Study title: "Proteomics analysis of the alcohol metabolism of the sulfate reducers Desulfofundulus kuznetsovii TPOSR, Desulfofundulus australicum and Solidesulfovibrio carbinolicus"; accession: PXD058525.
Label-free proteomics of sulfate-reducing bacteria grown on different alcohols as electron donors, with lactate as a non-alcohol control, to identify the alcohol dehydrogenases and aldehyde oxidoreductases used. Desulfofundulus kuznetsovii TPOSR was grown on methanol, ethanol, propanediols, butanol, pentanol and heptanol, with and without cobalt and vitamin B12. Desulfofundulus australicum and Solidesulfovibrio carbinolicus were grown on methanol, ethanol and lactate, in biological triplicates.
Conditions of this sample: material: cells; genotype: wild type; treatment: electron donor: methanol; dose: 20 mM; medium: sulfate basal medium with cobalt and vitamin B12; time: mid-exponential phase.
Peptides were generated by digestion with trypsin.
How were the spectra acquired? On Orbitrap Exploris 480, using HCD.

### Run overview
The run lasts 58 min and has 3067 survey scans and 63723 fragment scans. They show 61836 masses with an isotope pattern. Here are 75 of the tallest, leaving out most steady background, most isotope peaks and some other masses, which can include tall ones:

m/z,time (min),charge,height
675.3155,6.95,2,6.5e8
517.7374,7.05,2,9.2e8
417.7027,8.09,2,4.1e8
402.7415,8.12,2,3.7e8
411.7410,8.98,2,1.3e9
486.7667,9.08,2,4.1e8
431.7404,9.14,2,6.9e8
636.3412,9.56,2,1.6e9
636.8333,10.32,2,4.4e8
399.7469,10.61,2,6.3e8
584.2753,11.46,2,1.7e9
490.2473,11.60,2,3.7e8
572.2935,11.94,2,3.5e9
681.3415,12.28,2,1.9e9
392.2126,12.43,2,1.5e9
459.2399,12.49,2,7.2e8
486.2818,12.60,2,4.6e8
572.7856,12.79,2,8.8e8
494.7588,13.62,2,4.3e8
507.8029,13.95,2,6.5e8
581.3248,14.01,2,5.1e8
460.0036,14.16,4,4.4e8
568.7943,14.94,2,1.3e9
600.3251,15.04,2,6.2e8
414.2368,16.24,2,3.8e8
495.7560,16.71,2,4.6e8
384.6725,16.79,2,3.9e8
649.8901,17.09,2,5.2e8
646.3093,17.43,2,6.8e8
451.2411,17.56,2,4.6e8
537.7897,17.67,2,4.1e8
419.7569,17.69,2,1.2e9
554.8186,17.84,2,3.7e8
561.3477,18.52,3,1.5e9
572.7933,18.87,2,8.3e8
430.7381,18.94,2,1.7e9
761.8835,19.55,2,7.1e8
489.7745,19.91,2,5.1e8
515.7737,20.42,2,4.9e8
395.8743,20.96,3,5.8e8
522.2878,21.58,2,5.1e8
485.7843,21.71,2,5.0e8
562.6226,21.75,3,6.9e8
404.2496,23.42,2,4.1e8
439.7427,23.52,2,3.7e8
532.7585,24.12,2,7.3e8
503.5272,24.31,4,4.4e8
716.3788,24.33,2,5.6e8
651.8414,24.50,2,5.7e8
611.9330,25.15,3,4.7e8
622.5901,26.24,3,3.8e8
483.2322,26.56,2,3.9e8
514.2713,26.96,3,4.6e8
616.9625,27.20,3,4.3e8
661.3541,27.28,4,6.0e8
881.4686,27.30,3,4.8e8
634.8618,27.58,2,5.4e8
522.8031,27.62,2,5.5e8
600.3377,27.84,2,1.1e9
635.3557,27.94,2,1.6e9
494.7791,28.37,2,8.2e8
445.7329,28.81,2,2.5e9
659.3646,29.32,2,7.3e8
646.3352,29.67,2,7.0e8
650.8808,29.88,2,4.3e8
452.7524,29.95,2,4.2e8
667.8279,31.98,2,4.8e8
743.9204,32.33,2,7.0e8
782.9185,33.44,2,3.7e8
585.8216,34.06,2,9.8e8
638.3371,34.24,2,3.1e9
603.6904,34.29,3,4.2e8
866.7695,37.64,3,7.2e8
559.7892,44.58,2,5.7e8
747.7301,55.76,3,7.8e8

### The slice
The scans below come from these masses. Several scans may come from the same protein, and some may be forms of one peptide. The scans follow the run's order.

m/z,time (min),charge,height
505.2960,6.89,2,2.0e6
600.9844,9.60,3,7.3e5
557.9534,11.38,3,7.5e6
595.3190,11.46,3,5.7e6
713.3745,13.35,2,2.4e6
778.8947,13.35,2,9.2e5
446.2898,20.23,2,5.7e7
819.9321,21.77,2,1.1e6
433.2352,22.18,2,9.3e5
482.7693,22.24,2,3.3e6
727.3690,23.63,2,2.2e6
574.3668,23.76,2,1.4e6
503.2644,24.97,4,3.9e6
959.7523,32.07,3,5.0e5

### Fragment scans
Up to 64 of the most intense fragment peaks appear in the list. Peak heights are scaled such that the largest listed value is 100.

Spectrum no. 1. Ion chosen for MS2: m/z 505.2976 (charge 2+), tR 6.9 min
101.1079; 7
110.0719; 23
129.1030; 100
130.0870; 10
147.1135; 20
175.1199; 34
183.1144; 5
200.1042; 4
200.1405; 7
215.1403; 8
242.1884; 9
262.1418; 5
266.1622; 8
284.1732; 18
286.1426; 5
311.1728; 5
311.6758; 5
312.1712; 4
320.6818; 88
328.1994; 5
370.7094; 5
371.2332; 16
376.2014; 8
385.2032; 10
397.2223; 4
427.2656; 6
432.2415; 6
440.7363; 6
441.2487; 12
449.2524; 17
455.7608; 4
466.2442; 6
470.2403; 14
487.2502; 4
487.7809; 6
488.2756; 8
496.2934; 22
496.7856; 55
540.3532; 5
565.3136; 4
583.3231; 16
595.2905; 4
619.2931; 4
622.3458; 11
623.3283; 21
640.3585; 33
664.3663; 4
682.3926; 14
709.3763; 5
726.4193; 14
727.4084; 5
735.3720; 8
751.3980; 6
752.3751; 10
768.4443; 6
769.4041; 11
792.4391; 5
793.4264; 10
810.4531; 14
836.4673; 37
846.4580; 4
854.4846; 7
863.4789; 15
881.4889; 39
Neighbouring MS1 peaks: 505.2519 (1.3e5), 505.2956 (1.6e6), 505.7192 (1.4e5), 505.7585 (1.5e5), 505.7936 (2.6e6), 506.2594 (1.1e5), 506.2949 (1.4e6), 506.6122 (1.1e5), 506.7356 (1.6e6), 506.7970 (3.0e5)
Ion assignments: y1 at 147.1135, y2 at 284.1732, y4 at 470.2403, y5 at 583.3231, y6 at 682.3926, y7 at 810.4531, y8 at 881.4889, y8^2+ at 441.2487, b2 at 200.1405, b3 at 328.1994, b4 at 427.2656, b5 at 540.3532, b7 at 726.4193, b8 at 863.4789, b8^2+ at 432.2415, y1-H2O at 129.1030, y1-NH3 at 130.0870, y2-H2O at 266.1622, y5-H2O at 565.3136, y7-H2O at 792.4391, y7-NH3 at 793.4264, b2-NH3 at 183.1144, b3-NH3 at 311.1728, b8-NH3 at 846.4580, a1 at 101.1079, precursor-H2O^2+ at 496.2934, precursor-NH3^2+ at 496.7856, internal AQ at 200.1042, imm. H at 110.0719
Shortlist: {"KAQVIGEHK": "confident, 99%"}

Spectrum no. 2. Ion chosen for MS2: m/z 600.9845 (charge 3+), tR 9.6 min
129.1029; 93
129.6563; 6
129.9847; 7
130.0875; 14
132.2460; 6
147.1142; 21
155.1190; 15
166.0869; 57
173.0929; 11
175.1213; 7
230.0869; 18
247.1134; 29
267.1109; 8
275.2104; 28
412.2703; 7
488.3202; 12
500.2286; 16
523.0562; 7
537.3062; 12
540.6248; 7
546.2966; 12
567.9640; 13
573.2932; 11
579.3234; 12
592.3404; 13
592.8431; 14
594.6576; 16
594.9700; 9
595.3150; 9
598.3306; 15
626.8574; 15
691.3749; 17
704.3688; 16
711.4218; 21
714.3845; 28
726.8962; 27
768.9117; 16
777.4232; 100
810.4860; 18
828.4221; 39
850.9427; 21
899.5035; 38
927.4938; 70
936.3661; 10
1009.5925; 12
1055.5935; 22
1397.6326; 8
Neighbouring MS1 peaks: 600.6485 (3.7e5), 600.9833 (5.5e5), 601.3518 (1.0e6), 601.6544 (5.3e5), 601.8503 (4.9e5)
Ion assignments: y1 at 147.1142, y2 at 275.2104, y3 at 412.2703, y5 at 598.3306, y6 at 711.4218, y7 at 810.4860, y9 at 1009.5925, y11^2+ at 626.8574, y12^2+ at 691.3749, y13^2+ at 726.8962, y14^2+ at 777.4232, y15^2+ at 850.9427, b2 at 247.1134, y1-H2O at 129.1029, y1-NH3 at 130.0875, y14-NH3^2+ at 768.9117, precursor-CH4SO^3+ at 579.3234, precursor-H2O^3+ at 594.6576
Shortlist: {"VM(+15.99)TAEDKAQVIGEHKK selected as M+1": "confident, 99%"}

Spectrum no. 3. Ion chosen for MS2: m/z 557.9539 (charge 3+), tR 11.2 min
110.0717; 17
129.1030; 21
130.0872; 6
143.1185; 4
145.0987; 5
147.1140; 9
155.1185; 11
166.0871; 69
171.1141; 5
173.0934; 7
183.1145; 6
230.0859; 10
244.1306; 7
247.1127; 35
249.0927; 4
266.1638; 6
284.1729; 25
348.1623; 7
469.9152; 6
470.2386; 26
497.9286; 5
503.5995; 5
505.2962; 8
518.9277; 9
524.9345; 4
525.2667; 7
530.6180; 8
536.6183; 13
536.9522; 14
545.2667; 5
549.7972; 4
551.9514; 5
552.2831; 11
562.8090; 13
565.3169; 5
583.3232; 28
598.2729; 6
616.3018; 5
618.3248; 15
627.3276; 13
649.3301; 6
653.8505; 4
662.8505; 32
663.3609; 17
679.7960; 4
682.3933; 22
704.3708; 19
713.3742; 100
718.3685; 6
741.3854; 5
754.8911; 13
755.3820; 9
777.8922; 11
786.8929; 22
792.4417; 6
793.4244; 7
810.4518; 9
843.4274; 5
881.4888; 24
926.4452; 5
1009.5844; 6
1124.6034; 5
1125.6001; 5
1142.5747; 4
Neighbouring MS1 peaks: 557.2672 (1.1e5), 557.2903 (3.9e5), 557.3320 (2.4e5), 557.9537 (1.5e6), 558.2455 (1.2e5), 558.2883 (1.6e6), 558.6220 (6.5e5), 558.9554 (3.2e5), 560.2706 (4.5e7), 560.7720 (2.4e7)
Compared with scan 1, this peptide measures about 662.26 Da heavier. Recurring here: that scan's y1, y2, y4, y5, y6, y7 and y8.
Ion assignments: y1 at 147.1140, y2 at 284.1729, y4 at 470.2386, y5 at 583.3232, y6 at 682.3933, y7 at 810.4518, y8 at 881.4888, y9 at 1009.5844, y9^2+ at 505.2962, y10 at 1124.6034, y10^2+ at 562.8090, y11^2+ at 627.3276, y12^2+ at 662.8505, y13^2+ at 713.3742, y14^2+ at 786.8929, y14^3+ at 524.9345, b2 at 247.1127, b3 at 348.1623, b10^2+ at 545.2667, y1-H2O at 129.1030, y1-NH3 at 130.0872, y2-H2O at 266.1638, y5-H2O at 565.3169, y7-H2O at 792.4417, y7-NH3 at 793.4244, y11-H2O^2+ at 618.3248, y12-H2O^2+ at 653.8505, y13-H2O^2+ at 704.3708, y14-CH4SO^2+ at 754.8911, y14-H2O^2+ at 777.8922, b2-CH4SO at 183.1145, precursor-CH4SO^3+ at 536.6183, precursor-H2O^3+ at 551.9514, precursor-NH3^3+ at 552.2831, internal IG-CO at 143.1185, internal TA-CO at 145.0987, internal IG at 171.1141, internal TA at 173.0934, internal DK at 244.1306, internal M(+15.99)T at 249.0927, imm. H at 110.0717, y14^3+ isotope at 525.2667, precursor-CH4SO^3+ isotope at 536.9522, y10 isotope at 1125.6001
Shortlist: {"VM(+15.99)TAEDKAQVIGEHK": "confident, 99%"}

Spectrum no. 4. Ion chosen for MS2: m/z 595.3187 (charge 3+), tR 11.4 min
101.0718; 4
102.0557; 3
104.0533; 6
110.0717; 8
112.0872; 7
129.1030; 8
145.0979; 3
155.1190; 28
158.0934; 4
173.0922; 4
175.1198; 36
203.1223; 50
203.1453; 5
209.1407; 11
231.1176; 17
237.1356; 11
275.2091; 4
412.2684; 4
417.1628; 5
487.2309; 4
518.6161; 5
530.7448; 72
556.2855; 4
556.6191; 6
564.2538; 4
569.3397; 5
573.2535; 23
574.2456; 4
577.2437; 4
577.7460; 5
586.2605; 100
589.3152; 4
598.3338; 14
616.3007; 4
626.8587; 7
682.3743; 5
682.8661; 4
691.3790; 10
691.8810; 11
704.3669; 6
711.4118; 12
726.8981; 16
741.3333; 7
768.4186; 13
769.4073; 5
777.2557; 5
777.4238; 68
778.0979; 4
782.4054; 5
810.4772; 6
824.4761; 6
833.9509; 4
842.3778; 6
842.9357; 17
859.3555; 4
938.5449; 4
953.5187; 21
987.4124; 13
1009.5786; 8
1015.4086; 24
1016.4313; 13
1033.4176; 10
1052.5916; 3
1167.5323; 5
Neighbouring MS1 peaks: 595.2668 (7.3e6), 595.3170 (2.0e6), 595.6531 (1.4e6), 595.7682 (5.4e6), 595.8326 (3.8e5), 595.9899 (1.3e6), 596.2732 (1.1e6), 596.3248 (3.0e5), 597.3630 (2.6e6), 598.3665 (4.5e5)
Ion assignments: y2 at 275.2091, y3 at 412.2684, y5 at 598.3338, y6 at 711.4118, y7 at 810.4772, y8 at 938.5449, y9 at 1009.5786, y10^2+ at 569.3397, y11^2+ at 626.8587, y12^2+ at 691.3790, y13^2+ at 726.8981, y14^2+ at 777.4238, y14^3+ at 518.6161, y15^2+ at 842.9357, b2 at 231.1176, y1-H2O at 129.1030, y12-H2O^2+ at 682.3743, y12-NH3^2+ at 682.8661, y14-H2O^2+ at 768.4186, a2 at 203.1223, precursor-H2O^3+ at 589.3152, internal TAED at 417.1628, imm. Q at 101.0718, imm. E at 102.0557, imm. M at 104.0533, imm. H at 110.0717, y12^2+ isotope at 691.8810
Shortlist: {"VMTAEDKAQVIGEHKK": "confident, 99%"}

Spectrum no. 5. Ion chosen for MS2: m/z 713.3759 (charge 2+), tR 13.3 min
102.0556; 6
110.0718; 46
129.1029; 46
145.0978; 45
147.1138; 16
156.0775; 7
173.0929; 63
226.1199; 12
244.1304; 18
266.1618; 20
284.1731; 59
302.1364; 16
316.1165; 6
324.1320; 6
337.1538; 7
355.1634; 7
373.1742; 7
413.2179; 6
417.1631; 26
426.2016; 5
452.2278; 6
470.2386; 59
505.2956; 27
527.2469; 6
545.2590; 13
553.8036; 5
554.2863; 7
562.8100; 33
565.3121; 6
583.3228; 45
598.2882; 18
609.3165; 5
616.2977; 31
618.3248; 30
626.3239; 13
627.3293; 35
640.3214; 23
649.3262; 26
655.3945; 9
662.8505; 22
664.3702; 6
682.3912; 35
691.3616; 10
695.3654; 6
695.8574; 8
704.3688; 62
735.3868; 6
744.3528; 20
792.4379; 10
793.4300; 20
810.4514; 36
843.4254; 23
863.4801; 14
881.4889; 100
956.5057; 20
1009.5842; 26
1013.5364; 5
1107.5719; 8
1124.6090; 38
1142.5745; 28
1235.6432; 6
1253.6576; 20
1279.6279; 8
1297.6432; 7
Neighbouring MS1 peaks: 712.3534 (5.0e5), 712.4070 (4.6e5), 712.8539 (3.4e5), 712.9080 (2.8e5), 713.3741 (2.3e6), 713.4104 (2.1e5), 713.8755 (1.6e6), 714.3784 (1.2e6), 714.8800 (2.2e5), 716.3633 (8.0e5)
Against scan 1, the neutral mass is about 416.16 Da heavier. The peaks in common include scan 1's y1, y2, y4, y5, y6, y7 and y8. Moved by the same mass: that scan's b2 to 616.2977 (b6 here), b3 to 744.3528 (b7 here), b4 to 843.4254 (b8 here), b5 to 956.5057 (b9 here), b7 to 1142.5745 (b11 here).
Ion assignments: y1 at 147.1138, y2 at 284.1731, y3 at 413.2179, y4 at 470.2386, y5 at 583.3228, y6 at 682.3912, y7 at 810.4514, y8 at 881.4889, y9 at 1009.5842, y9^2+ at 505.2956, y10 at 1124.6090, y10^2+ at 562.8100, y11 at 1253.6576, y11^2+ at 627.3293, y12^2+ at 662.8505, b2 at 173.0929, b3 at 302.1364, b4 at 417.1631, b5 at 545.2590, b6 at 616.2977, b7 at 744.3528, b8 at 843.4254, b9 at 956.5057, b10 at 1013.5364, b11 at 1142.5745, b12 at 1279.6279, b12^2+ at 640.3214, y1-H2O at 129.1029, y2-H2O at 266.1618, y4-H2O at 452.2278, y5-H2O at 565.3121, y7-H2O at 792.4379, y7-NH3 at 793.4300, y8-H2O at 863.4801, y10-H2O^2+ at 553.8036, y11-H2O at 1235.6432, y11-H2O^2+ at 618.3248, b5-H2O at 527.2469, b6-H2O at 598.2882, a2 at 145.0978, precursor-H2O^2+ at 704.3688, internal DK at 244.1304, internal AED at 316.1165, internal GEH at 324.1320, internal EDK-H2O at 355.1634, internal EDK at 373.1742, imm. E at 102.0556, imm. H at 110.0718
Shortlist: {"TAEDKAQVIGEHK": "confident, 99%"}

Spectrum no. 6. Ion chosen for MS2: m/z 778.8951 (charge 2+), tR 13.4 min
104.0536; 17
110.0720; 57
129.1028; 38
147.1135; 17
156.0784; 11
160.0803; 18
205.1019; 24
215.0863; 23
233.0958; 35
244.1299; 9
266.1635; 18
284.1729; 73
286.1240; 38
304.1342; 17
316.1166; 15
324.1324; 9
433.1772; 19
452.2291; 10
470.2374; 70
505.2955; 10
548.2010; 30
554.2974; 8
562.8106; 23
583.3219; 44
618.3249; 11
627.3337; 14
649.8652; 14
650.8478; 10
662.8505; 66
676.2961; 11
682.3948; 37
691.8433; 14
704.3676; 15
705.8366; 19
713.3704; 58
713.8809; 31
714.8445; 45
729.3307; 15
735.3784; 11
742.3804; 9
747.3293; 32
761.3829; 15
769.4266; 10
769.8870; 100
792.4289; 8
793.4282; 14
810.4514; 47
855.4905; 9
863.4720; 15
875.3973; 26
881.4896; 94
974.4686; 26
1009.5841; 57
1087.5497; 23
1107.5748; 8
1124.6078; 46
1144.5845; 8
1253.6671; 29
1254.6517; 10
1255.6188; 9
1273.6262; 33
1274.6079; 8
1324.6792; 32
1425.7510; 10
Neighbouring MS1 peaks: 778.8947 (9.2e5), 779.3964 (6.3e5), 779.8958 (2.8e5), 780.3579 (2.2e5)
Relative to scan 5, this peptide measures about 131.04 Da heavier. The two peak together, so the shorter may have broken off the longer in the ion source. Shared peaks include scan 5's y8, y9, y9^2+, y10, y10^2+, y11, y11^2+ and y12^2+. Shifted by that mass: that scan's b2 to 304.1342 (b3 here), b3 to 433.1772 (b4 here), b4 to 548.2010 (b5 here), b5 to 676.2961 (b6 here), b6 to 747.3293 (b7 here).
Ion assignments: y1 at 147.1135, y2 at 284.1729, y4 at 470.2374, y5 at 583.3219, y6 at 682.3948, y7 at 810.4514, y8 at 881.4896, y9 at 1009.5841, y9^2+ at 505.2955, y10 at 1124.6078, y10^2+ at 562.8106, y11 at 1253.6671, y11^2+ at 627.3337, y12 at 1324.6792, y12^2+ at 662.8505, y13 at 1425.7510, y13^2+ at 713.3704, b2 at 233.0958, b3 at 304.1342, b4 at 433.1772, b5 at 548.2010, b6 at 676.2961, b7 at 747.3293, b8 at 875.3973, b9 at 974.4686, b10 at 1087.5497, b11 at 1144.5845, b12 at 1273.6262, b13^2+ at 705.8366, y1-H2O at 129.1028, y2-H2O at 266.1635, y4-H2O at 452.2291, y7-H2O at 792.4289, y7-NH3 at 793.4282, y8-H2O at 863.4720, y10-NH3 at 1107.5748, y10-NH3^2+ at 554.2974, y11-H2O^2+ at 618.3249, y13-H2O^2+ at 704.3676, b2-H2O at 215.0863, b3-H2O at 286.1240, b7-H2O at 729.3307, b12-H2O at 1255.6188, a2 at 205.1019, precursor-H2O^2+ at 769.8870, internal DK at 244.1299, internal AED at 316.1166, internal GEH at 324.1324, imm. M at 104.0536, imm. H at 110.0720
Shortlist: {"MTAEDKAQVIGEHK": "confident, 99%"}

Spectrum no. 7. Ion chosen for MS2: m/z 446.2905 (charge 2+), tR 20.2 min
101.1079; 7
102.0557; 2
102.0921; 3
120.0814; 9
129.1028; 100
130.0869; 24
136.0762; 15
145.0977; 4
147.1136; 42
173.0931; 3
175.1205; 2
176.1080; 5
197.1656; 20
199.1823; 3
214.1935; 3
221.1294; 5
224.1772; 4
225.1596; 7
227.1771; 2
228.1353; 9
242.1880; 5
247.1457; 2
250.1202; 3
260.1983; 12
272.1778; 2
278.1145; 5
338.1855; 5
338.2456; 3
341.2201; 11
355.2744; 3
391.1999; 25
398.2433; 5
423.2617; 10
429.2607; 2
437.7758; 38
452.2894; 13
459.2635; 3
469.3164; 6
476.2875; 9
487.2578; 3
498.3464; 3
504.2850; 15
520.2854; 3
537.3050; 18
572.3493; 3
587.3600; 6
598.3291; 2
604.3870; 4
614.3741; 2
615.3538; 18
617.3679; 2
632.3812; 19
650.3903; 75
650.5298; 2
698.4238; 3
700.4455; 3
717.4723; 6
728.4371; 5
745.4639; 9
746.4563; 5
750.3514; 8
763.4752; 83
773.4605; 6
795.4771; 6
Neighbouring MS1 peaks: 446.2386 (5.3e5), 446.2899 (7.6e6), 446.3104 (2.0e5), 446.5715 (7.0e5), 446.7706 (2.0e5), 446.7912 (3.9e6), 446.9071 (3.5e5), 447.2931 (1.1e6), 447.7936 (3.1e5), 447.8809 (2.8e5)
Ion assignments: y1 at 147.1136, y2 at 260.1983, y3 at 423.2617, y4 at 537.3050, y5 at 650.3903, y6 at 763.4752, b2 at 242.1880, b3 at 355.2744, b4 at 469.3164, b5 at 632.3812, b6 at 745.4639, y1-H2O at 129.1028, y1-NH3 at 130.0869, b2-H2O at 224.1772, b2-NH3 at 225.1596, b3-NH3 at 338.2456, b4-NH3 at 452.2894, b5-H2O at 614.3741, b5-NH3 at 615.3538, b6-NH3 at 728.4371, a1 at 101.1079, a2 at 214.1935, a5 at 604.3870, a6 at 717.4723, precursor-NH3^2+ at 437.7758, internal LL-CO at 199.1823, internal LL at 227.1771, internal LN at 228.1353, internal NY-CO at 250.1202, internal NY at 278.1145, internal LLN at 341.2201, internal LNY at 391.1999, internal LLNY at 504.2850, imm. Y at 136.0762
Shortlist: {"KLLNYLK": "confident, 99%"}

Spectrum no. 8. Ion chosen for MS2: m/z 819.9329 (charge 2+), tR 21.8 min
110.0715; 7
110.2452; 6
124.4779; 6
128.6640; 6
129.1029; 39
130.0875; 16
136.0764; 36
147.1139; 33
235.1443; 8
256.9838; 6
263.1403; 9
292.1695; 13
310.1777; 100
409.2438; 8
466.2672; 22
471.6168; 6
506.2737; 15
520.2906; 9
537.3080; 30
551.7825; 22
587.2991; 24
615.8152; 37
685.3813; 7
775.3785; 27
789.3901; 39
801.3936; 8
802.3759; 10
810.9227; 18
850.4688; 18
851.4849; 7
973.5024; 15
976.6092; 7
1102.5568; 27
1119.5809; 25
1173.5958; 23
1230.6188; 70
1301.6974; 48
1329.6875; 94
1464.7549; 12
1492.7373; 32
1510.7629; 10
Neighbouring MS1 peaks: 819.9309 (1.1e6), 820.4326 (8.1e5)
Ion assignments: y1 at 147.1139, y2 at 310.1777, y3 at 409.2438, y4 at 466.2672, y5 at 537.3080, y8 at 850.4688, y11 at 1119.5809, b2 at 263.1403, b4 at 520.2906, b7 at 789.3901, b9 at 973.5024, b10 at 1102.5568, b10^2+ at 551.7825, b11 at 1173.5958, b11^2+ at 587.2991, b12 at 1230.6188, b12^2+ at 615.8152, b13 at 1329.6875, b14 at 1492.7373, y1-H2O at 129.1029, y1-NH3 at 130.0875, y2-H2O at 292.1695, a2 at 235.1443, a13 at 1301.6974, a14 at 1464.7549, precursor-H2O^2+ at 810.9227, imm. Y at 136.0764
Shortlist: {"YVTRPGDLAEAGVYK": "confident, 99%"}

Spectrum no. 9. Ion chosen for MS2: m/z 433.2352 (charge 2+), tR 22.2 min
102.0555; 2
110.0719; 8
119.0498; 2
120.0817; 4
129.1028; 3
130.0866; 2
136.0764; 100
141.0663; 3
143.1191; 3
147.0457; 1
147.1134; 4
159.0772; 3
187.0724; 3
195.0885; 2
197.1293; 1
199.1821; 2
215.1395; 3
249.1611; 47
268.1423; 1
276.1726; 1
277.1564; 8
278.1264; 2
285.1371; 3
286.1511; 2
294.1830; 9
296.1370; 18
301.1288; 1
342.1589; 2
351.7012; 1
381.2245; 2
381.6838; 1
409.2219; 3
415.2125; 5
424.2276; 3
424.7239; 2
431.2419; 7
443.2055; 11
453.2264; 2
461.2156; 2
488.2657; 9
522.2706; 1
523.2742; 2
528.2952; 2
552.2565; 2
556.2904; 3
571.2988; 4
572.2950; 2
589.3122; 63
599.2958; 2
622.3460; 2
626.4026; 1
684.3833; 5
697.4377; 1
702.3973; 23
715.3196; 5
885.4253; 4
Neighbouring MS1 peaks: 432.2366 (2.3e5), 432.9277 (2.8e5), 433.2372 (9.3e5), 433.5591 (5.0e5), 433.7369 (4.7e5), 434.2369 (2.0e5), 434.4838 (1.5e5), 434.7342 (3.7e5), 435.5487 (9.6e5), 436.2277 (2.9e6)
Ion assignments: y1 at 147.1134, y2 at 294.1830, y3 at 431.2419, y4 at 488.2657, y5 at 589.3122, y6 at 702.3973, y6^2+ at 351.7012, b2 at 277.1564, y1-H2O at 129.1028, y1-NH3 at 130.0866, y2-H2O at 276.1726, y5-H2O at 571.2988, y5-H2O^2+ at 286.1511, y6-H2O at 684.3833, a2 at 249.1611, precursor-H2O^2+ at 424.2276, precursor-NH3^2+ at 424.7239, internal TG-H2O at 141.0663, internal TG at 159.0772, internal GH at 195.0885, internal LT-H2O at 197.1293, internal LT at 215.1395, internal TGH-H2O at 278.1264, internal HF at 285.1371, internal TGH at 296.1370, internal GHF at 342.1589, internal LTGH at 409.2219, internal TGHF at 443.2055, imm. H at 110.0719, imm. F at 120.0817, imm. Y at 136.0764
Shortlist: {"YLTGHFK": "confident, 99%"}

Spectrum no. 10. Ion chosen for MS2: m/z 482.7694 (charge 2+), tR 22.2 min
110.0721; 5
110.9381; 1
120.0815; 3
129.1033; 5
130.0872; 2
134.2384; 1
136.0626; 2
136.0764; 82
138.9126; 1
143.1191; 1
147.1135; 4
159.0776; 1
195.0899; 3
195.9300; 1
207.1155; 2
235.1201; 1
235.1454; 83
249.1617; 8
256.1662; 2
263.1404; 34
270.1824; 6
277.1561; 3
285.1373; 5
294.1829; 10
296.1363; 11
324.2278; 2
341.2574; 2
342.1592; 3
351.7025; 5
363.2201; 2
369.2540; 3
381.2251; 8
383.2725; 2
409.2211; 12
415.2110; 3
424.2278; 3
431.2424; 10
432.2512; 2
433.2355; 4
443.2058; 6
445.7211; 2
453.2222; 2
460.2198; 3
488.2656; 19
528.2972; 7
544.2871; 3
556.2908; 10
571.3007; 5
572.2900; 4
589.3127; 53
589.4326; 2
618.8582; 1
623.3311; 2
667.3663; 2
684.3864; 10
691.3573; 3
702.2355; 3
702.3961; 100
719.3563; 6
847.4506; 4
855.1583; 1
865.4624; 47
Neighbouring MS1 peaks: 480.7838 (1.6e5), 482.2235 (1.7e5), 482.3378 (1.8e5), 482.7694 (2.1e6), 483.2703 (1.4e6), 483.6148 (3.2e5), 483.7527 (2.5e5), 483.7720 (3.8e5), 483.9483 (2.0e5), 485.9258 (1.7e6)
Compared with scan 9, this peptide measures about 99.07 Da heavier. Shared peaks include that scan's y1, y2, y3, y4, y5, y6 and y6^2+.
Ion assignments: y1 at 147.1135, y2 at 294.1829, y3 at 431.2424, y4 at 488.2656, y5 at 589.3127, y6 at 702.3961, y6^2+ at 351.7025, y7 at 865.4624, y7^2+ at 433.2355, b2 at 263.1404, y1-H2O at 129.1033, y1-NH3 at 130.0872, y2-NH3 at 277.1561, y5-H2O at 571.3007, y5-NH3 at 572.2900, y6-H2O at 684.3864, y7-H2O at 847.4506, y7-H2O^2+ at 424.2278, a2 at 235.1454, internal TG at 159.0776, internal GH at 195.0899, internal HF at 285.1373, internal TGH at 296.1363, internal GHF at 342.1592, internal LTGH at 409.2211, internal TGHF at 443.2058, imm. H at 110.0721, imm. F at 120.0815, imm. Y at 136.0764
Shortlist: {"VYLTGHFK": "confident, 99%"}

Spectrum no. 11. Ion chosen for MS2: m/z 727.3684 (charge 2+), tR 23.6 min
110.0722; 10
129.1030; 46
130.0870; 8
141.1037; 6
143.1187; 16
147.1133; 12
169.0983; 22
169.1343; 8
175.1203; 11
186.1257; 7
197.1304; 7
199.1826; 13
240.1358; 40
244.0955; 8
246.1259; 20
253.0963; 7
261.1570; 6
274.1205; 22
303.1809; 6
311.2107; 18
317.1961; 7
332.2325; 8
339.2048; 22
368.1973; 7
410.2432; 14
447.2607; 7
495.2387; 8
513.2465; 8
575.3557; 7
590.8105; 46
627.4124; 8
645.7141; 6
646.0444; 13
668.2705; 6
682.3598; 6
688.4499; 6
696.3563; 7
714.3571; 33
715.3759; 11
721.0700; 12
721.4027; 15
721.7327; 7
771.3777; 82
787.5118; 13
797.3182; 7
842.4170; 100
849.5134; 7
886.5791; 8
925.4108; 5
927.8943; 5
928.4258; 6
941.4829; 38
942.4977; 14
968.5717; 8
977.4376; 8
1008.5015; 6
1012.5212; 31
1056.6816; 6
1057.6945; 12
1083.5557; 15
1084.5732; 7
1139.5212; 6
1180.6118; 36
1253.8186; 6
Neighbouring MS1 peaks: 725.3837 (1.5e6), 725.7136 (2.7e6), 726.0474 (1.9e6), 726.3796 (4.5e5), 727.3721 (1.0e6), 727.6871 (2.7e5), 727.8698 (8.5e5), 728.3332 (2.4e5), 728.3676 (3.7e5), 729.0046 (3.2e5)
Ion assignments: y1 at 175.1203, y3 at 317.1961, y7 at 714.3571, y8 at 771.3777, y9 at 842.4170, y10 at 941.4829, y11 at 1012.5212, y12 at 1083.5557, y13 at 1180.6118, y13^2+ at 590.8105, b2 at 274.1205, b5 at 513.2465, b5-H2O at 495.2387, a2 at 246.1259, internal PA-CO at 141.1037, internal PA at 169.0983, internal PAA at 240.1358, internal QD at 244.0955, internal PAAV at 339.2048, internal PAAVA at 410.2432
Shortlist: {"SWPAAVAGPGQDAAR": "confident, 99%"}

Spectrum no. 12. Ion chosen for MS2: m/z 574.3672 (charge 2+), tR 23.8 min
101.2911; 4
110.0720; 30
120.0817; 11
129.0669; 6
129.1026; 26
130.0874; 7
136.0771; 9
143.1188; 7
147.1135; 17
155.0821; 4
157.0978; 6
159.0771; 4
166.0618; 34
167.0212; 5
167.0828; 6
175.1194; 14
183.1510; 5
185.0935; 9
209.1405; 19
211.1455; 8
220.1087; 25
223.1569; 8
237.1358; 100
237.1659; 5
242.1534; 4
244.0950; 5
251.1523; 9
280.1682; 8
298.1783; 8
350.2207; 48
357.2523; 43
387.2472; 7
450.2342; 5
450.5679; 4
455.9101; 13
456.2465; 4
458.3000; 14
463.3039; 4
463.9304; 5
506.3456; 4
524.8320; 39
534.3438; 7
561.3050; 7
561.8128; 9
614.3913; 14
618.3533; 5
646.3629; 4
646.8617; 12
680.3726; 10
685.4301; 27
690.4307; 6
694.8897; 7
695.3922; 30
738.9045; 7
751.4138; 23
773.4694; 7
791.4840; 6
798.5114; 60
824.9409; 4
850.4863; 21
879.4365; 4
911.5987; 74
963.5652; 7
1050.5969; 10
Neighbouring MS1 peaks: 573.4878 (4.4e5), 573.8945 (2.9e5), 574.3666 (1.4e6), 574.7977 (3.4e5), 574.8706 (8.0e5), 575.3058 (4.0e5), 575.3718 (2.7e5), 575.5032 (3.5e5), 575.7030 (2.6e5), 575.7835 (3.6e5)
Ion assignments: y1 at 147.1135, y3 at 357.2523, y4 at 458.3000, y6 at 614.3913, y7 at 685.4301, y8 at 798.5114, y9 at 911.5987, y10^2+ at 524.8320, b2 at 237.1358, b3 at 350.2207, b4 at 463.3039, b5 at 534.3438, b7 at 690.4307, b8 at 791.4840, y1-H2O at 129.1026, y1-NH3 at 130.0874, b8-H2O at 773.4694, a2 at 209.1405, a5 at 506.3456, internal AG at 129.0669, internal GV at 157.0978, internal PL-CO at 183.1510, internal PL at 211.1455, internal HI-CO at 223.1569, internal LAG at 242.1534, internal HI at 251.1523, internal VTP-H2O at 280.1682, internal VTP at 298.1783, imm. H at 110.0720
Shortlist: {"VHILAGVTPLK": "confident, 99%"}

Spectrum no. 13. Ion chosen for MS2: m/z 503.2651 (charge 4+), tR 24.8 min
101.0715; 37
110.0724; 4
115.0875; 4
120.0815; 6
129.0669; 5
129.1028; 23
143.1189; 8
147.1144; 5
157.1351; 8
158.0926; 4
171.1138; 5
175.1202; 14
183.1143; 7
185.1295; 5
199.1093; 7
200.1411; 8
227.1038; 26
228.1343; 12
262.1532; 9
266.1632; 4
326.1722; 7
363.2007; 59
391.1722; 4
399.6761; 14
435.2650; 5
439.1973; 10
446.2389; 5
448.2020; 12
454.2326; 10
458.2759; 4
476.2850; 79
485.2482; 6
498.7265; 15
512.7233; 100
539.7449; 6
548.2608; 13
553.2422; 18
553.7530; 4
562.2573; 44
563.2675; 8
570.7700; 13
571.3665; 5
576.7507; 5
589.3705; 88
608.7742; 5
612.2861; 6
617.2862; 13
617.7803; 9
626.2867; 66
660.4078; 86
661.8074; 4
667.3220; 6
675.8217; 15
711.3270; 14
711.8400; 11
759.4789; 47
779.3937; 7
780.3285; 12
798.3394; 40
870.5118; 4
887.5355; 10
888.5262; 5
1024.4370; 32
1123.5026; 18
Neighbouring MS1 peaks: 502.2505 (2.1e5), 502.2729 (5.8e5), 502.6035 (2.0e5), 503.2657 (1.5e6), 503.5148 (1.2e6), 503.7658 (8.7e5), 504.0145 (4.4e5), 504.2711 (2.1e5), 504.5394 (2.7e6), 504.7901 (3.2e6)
Ion assignments: y1 at 175.1202, y2 at 262.1532, y3 at 363.2007, y4 at 476.2850, y5 at 589.3705, y6 at 660.4078, y7 at 759.4789, y8 at 887.5355, b2 at 266.1632, b5 at 553.2422, b8 at 798.3394, b8^2+ at 399.6761, b9^2+ at 448.2020, b10 at 1024.4370, b10^2+ at 512.7233, b11 at 1123.5026, b11^2+ at 562.2573, b12^2+ at 626.2867, b13^2+ at 675.8217, y1-NH3 at 158.0926, y4-H2O at 458.2759, y8-NH3 at 870.5118, y8-H2O^2+ at 435.2650, b8-H2O at 780.3285, b9-H2O^2+ at 439.1973, b12-H2O^2+ at 617.2862, b12-NH3^2+ at 617.7803, internal VA-CO at 143.1189, internal AL-CO at 157.1351, internal VA at 171.1138, internal AL at 185.1295, internal PE-CO at 199.1093, internal VQ-CO at 200.1411, internal PE at 227.1038, internal VQ at 228.1343, internal PEV at 326.1722, internal PEVQ at 454.2326, imm. Q at 101.0715, imm. H at 110.0724
Shortlist: {"KHDGDTGSPEVQVALLTSR": "confident, 99%"}

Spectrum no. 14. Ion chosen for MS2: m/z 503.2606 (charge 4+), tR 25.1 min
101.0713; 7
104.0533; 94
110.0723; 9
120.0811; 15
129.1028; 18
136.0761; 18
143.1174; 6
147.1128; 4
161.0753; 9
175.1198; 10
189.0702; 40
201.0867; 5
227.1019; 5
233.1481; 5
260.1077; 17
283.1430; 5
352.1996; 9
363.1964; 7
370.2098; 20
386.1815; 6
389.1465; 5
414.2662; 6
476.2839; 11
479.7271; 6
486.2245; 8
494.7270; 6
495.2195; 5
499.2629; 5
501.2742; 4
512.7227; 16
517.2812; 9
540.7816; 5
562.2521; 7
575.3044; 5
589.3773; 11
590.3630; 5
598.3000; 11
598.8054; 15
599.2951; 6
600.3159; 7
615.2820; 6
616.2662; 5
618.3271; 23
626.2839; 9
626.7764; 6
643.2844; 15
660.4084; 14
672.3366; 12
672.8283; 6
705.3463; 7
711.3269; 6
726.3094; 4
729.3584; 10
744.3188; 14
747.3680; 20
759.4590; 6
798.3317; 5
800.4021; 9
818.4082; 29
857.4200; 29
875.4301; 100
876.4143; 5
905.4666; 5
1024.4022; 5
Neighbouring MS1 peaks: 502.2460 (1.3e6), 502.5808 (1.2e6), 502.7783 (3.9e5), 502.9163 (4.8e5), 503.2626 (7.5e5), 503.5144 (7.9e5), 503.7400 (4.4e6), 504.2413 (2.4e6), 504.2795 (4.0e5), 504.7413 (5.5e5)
The same precursor as scan 13 and at about the same time. Recurring here: that scan's b10^2+, b11^2+, b12^2+, y1, y3, y4, y5 and y6.
Ion assignments: y1 at 175.1198, y3 at 363.1964, y4 at 476.2839, y5 at 589.3773, y6 at 660.4084, y7 at 759.4590, b8 at 798.3317, b10^2+ at 512.7227, b11^2+ at 562.2521, b12^2+ at 626.2839, b14^2+ at 711.3269, imm. Q at 101.0713, imm. H at 110.0723
Shortlist: {"KHDGDTGSPEVQVALLTSR": "probable, 90%"}

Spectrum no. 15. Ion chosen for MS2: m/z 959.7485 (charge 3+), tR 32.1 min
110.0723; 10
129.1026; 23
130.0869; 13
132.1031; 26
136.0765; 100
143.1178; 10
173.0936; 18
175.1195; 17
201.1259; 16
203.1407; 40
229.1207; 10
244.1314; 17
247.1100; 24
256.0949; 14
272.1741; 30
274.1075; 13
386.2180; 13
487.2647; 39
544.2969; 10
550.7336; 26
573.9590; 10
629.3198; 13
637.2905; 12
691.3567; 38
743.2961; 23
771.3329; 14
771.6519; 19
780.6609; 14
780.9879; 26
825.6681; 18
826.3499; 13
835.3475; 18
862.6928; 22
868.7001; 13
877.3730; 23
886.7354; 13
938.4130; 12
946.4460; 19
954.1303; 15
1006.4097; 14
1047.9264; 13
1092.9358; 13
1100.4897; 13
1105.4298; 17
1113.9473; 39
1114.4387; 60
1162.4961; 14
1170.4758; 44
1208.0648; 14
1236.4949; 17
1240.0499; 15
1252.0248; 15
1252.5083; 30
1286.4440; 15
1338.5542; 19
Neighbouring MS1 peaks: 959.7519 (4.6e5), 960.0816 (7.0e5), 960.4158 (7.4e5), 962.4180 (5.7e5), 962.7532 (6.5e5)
Ion assignments: none made
Shortlist: unidentified

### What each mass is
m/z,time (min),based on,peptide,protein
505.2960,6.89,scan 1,KAQVIGEHK,rpsO
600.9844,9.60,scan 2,VM(+15.99)TAEDKAQVIGEHKK selected as M+1,rpsO
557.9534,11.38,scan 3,VM(+15.99)TAEDKAQVIGEHK,rpsO
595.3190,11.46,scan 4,VMTAEDKAQVIGEHKK,rpsO
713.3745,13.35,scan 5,TAEDKAQVIGEHK,rpsO
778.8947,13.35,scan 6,MTAEDKAQVIGEHK,rpsO
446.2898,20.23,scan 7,KLLNYLK,rpsO
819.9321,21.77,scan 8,YVTRPGDLAEAGVYK,Uncharacterized protein (A0A4P6HP87)
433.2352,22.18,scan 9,YLTGHFK,rpsO
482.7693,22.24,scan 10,VYLTGHFK,rpsO
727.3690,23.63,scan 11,SWPAAVAGPGQDAAR,Uncharacterized protein (A0A4P6HP87)
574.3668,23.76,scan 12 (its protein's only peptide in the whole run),VHILAGVTPLK,Methylenetetrahydrofolate reductase (A0A1M6DLP4) (rests on one peptide)
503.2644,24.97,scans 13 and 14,KHDGDTGSPEVQVALLTSR,rpsO
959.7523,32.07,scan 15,unlabelled,-

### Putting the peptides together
- Scans 1, 2, 3, 4, 5, 6, 7, 9, 10, 13 and 14: 9 peptides of Small ribosomal subunit protein uS15 (rpsO, A0A4P6HI97, Solidesulfovibrio carbinolicus). These scans cover residues 2-35, 37-44 and 65-71 of its 89 residues.
- Scans 8 and 11: 2 peptides of Uncharacterized protein (C3Y92_18355, A0A4P6HP87, Solidesulfovibrio carbinolicus). These scans cover residues 41-55 and 58-72 of its 98 residues.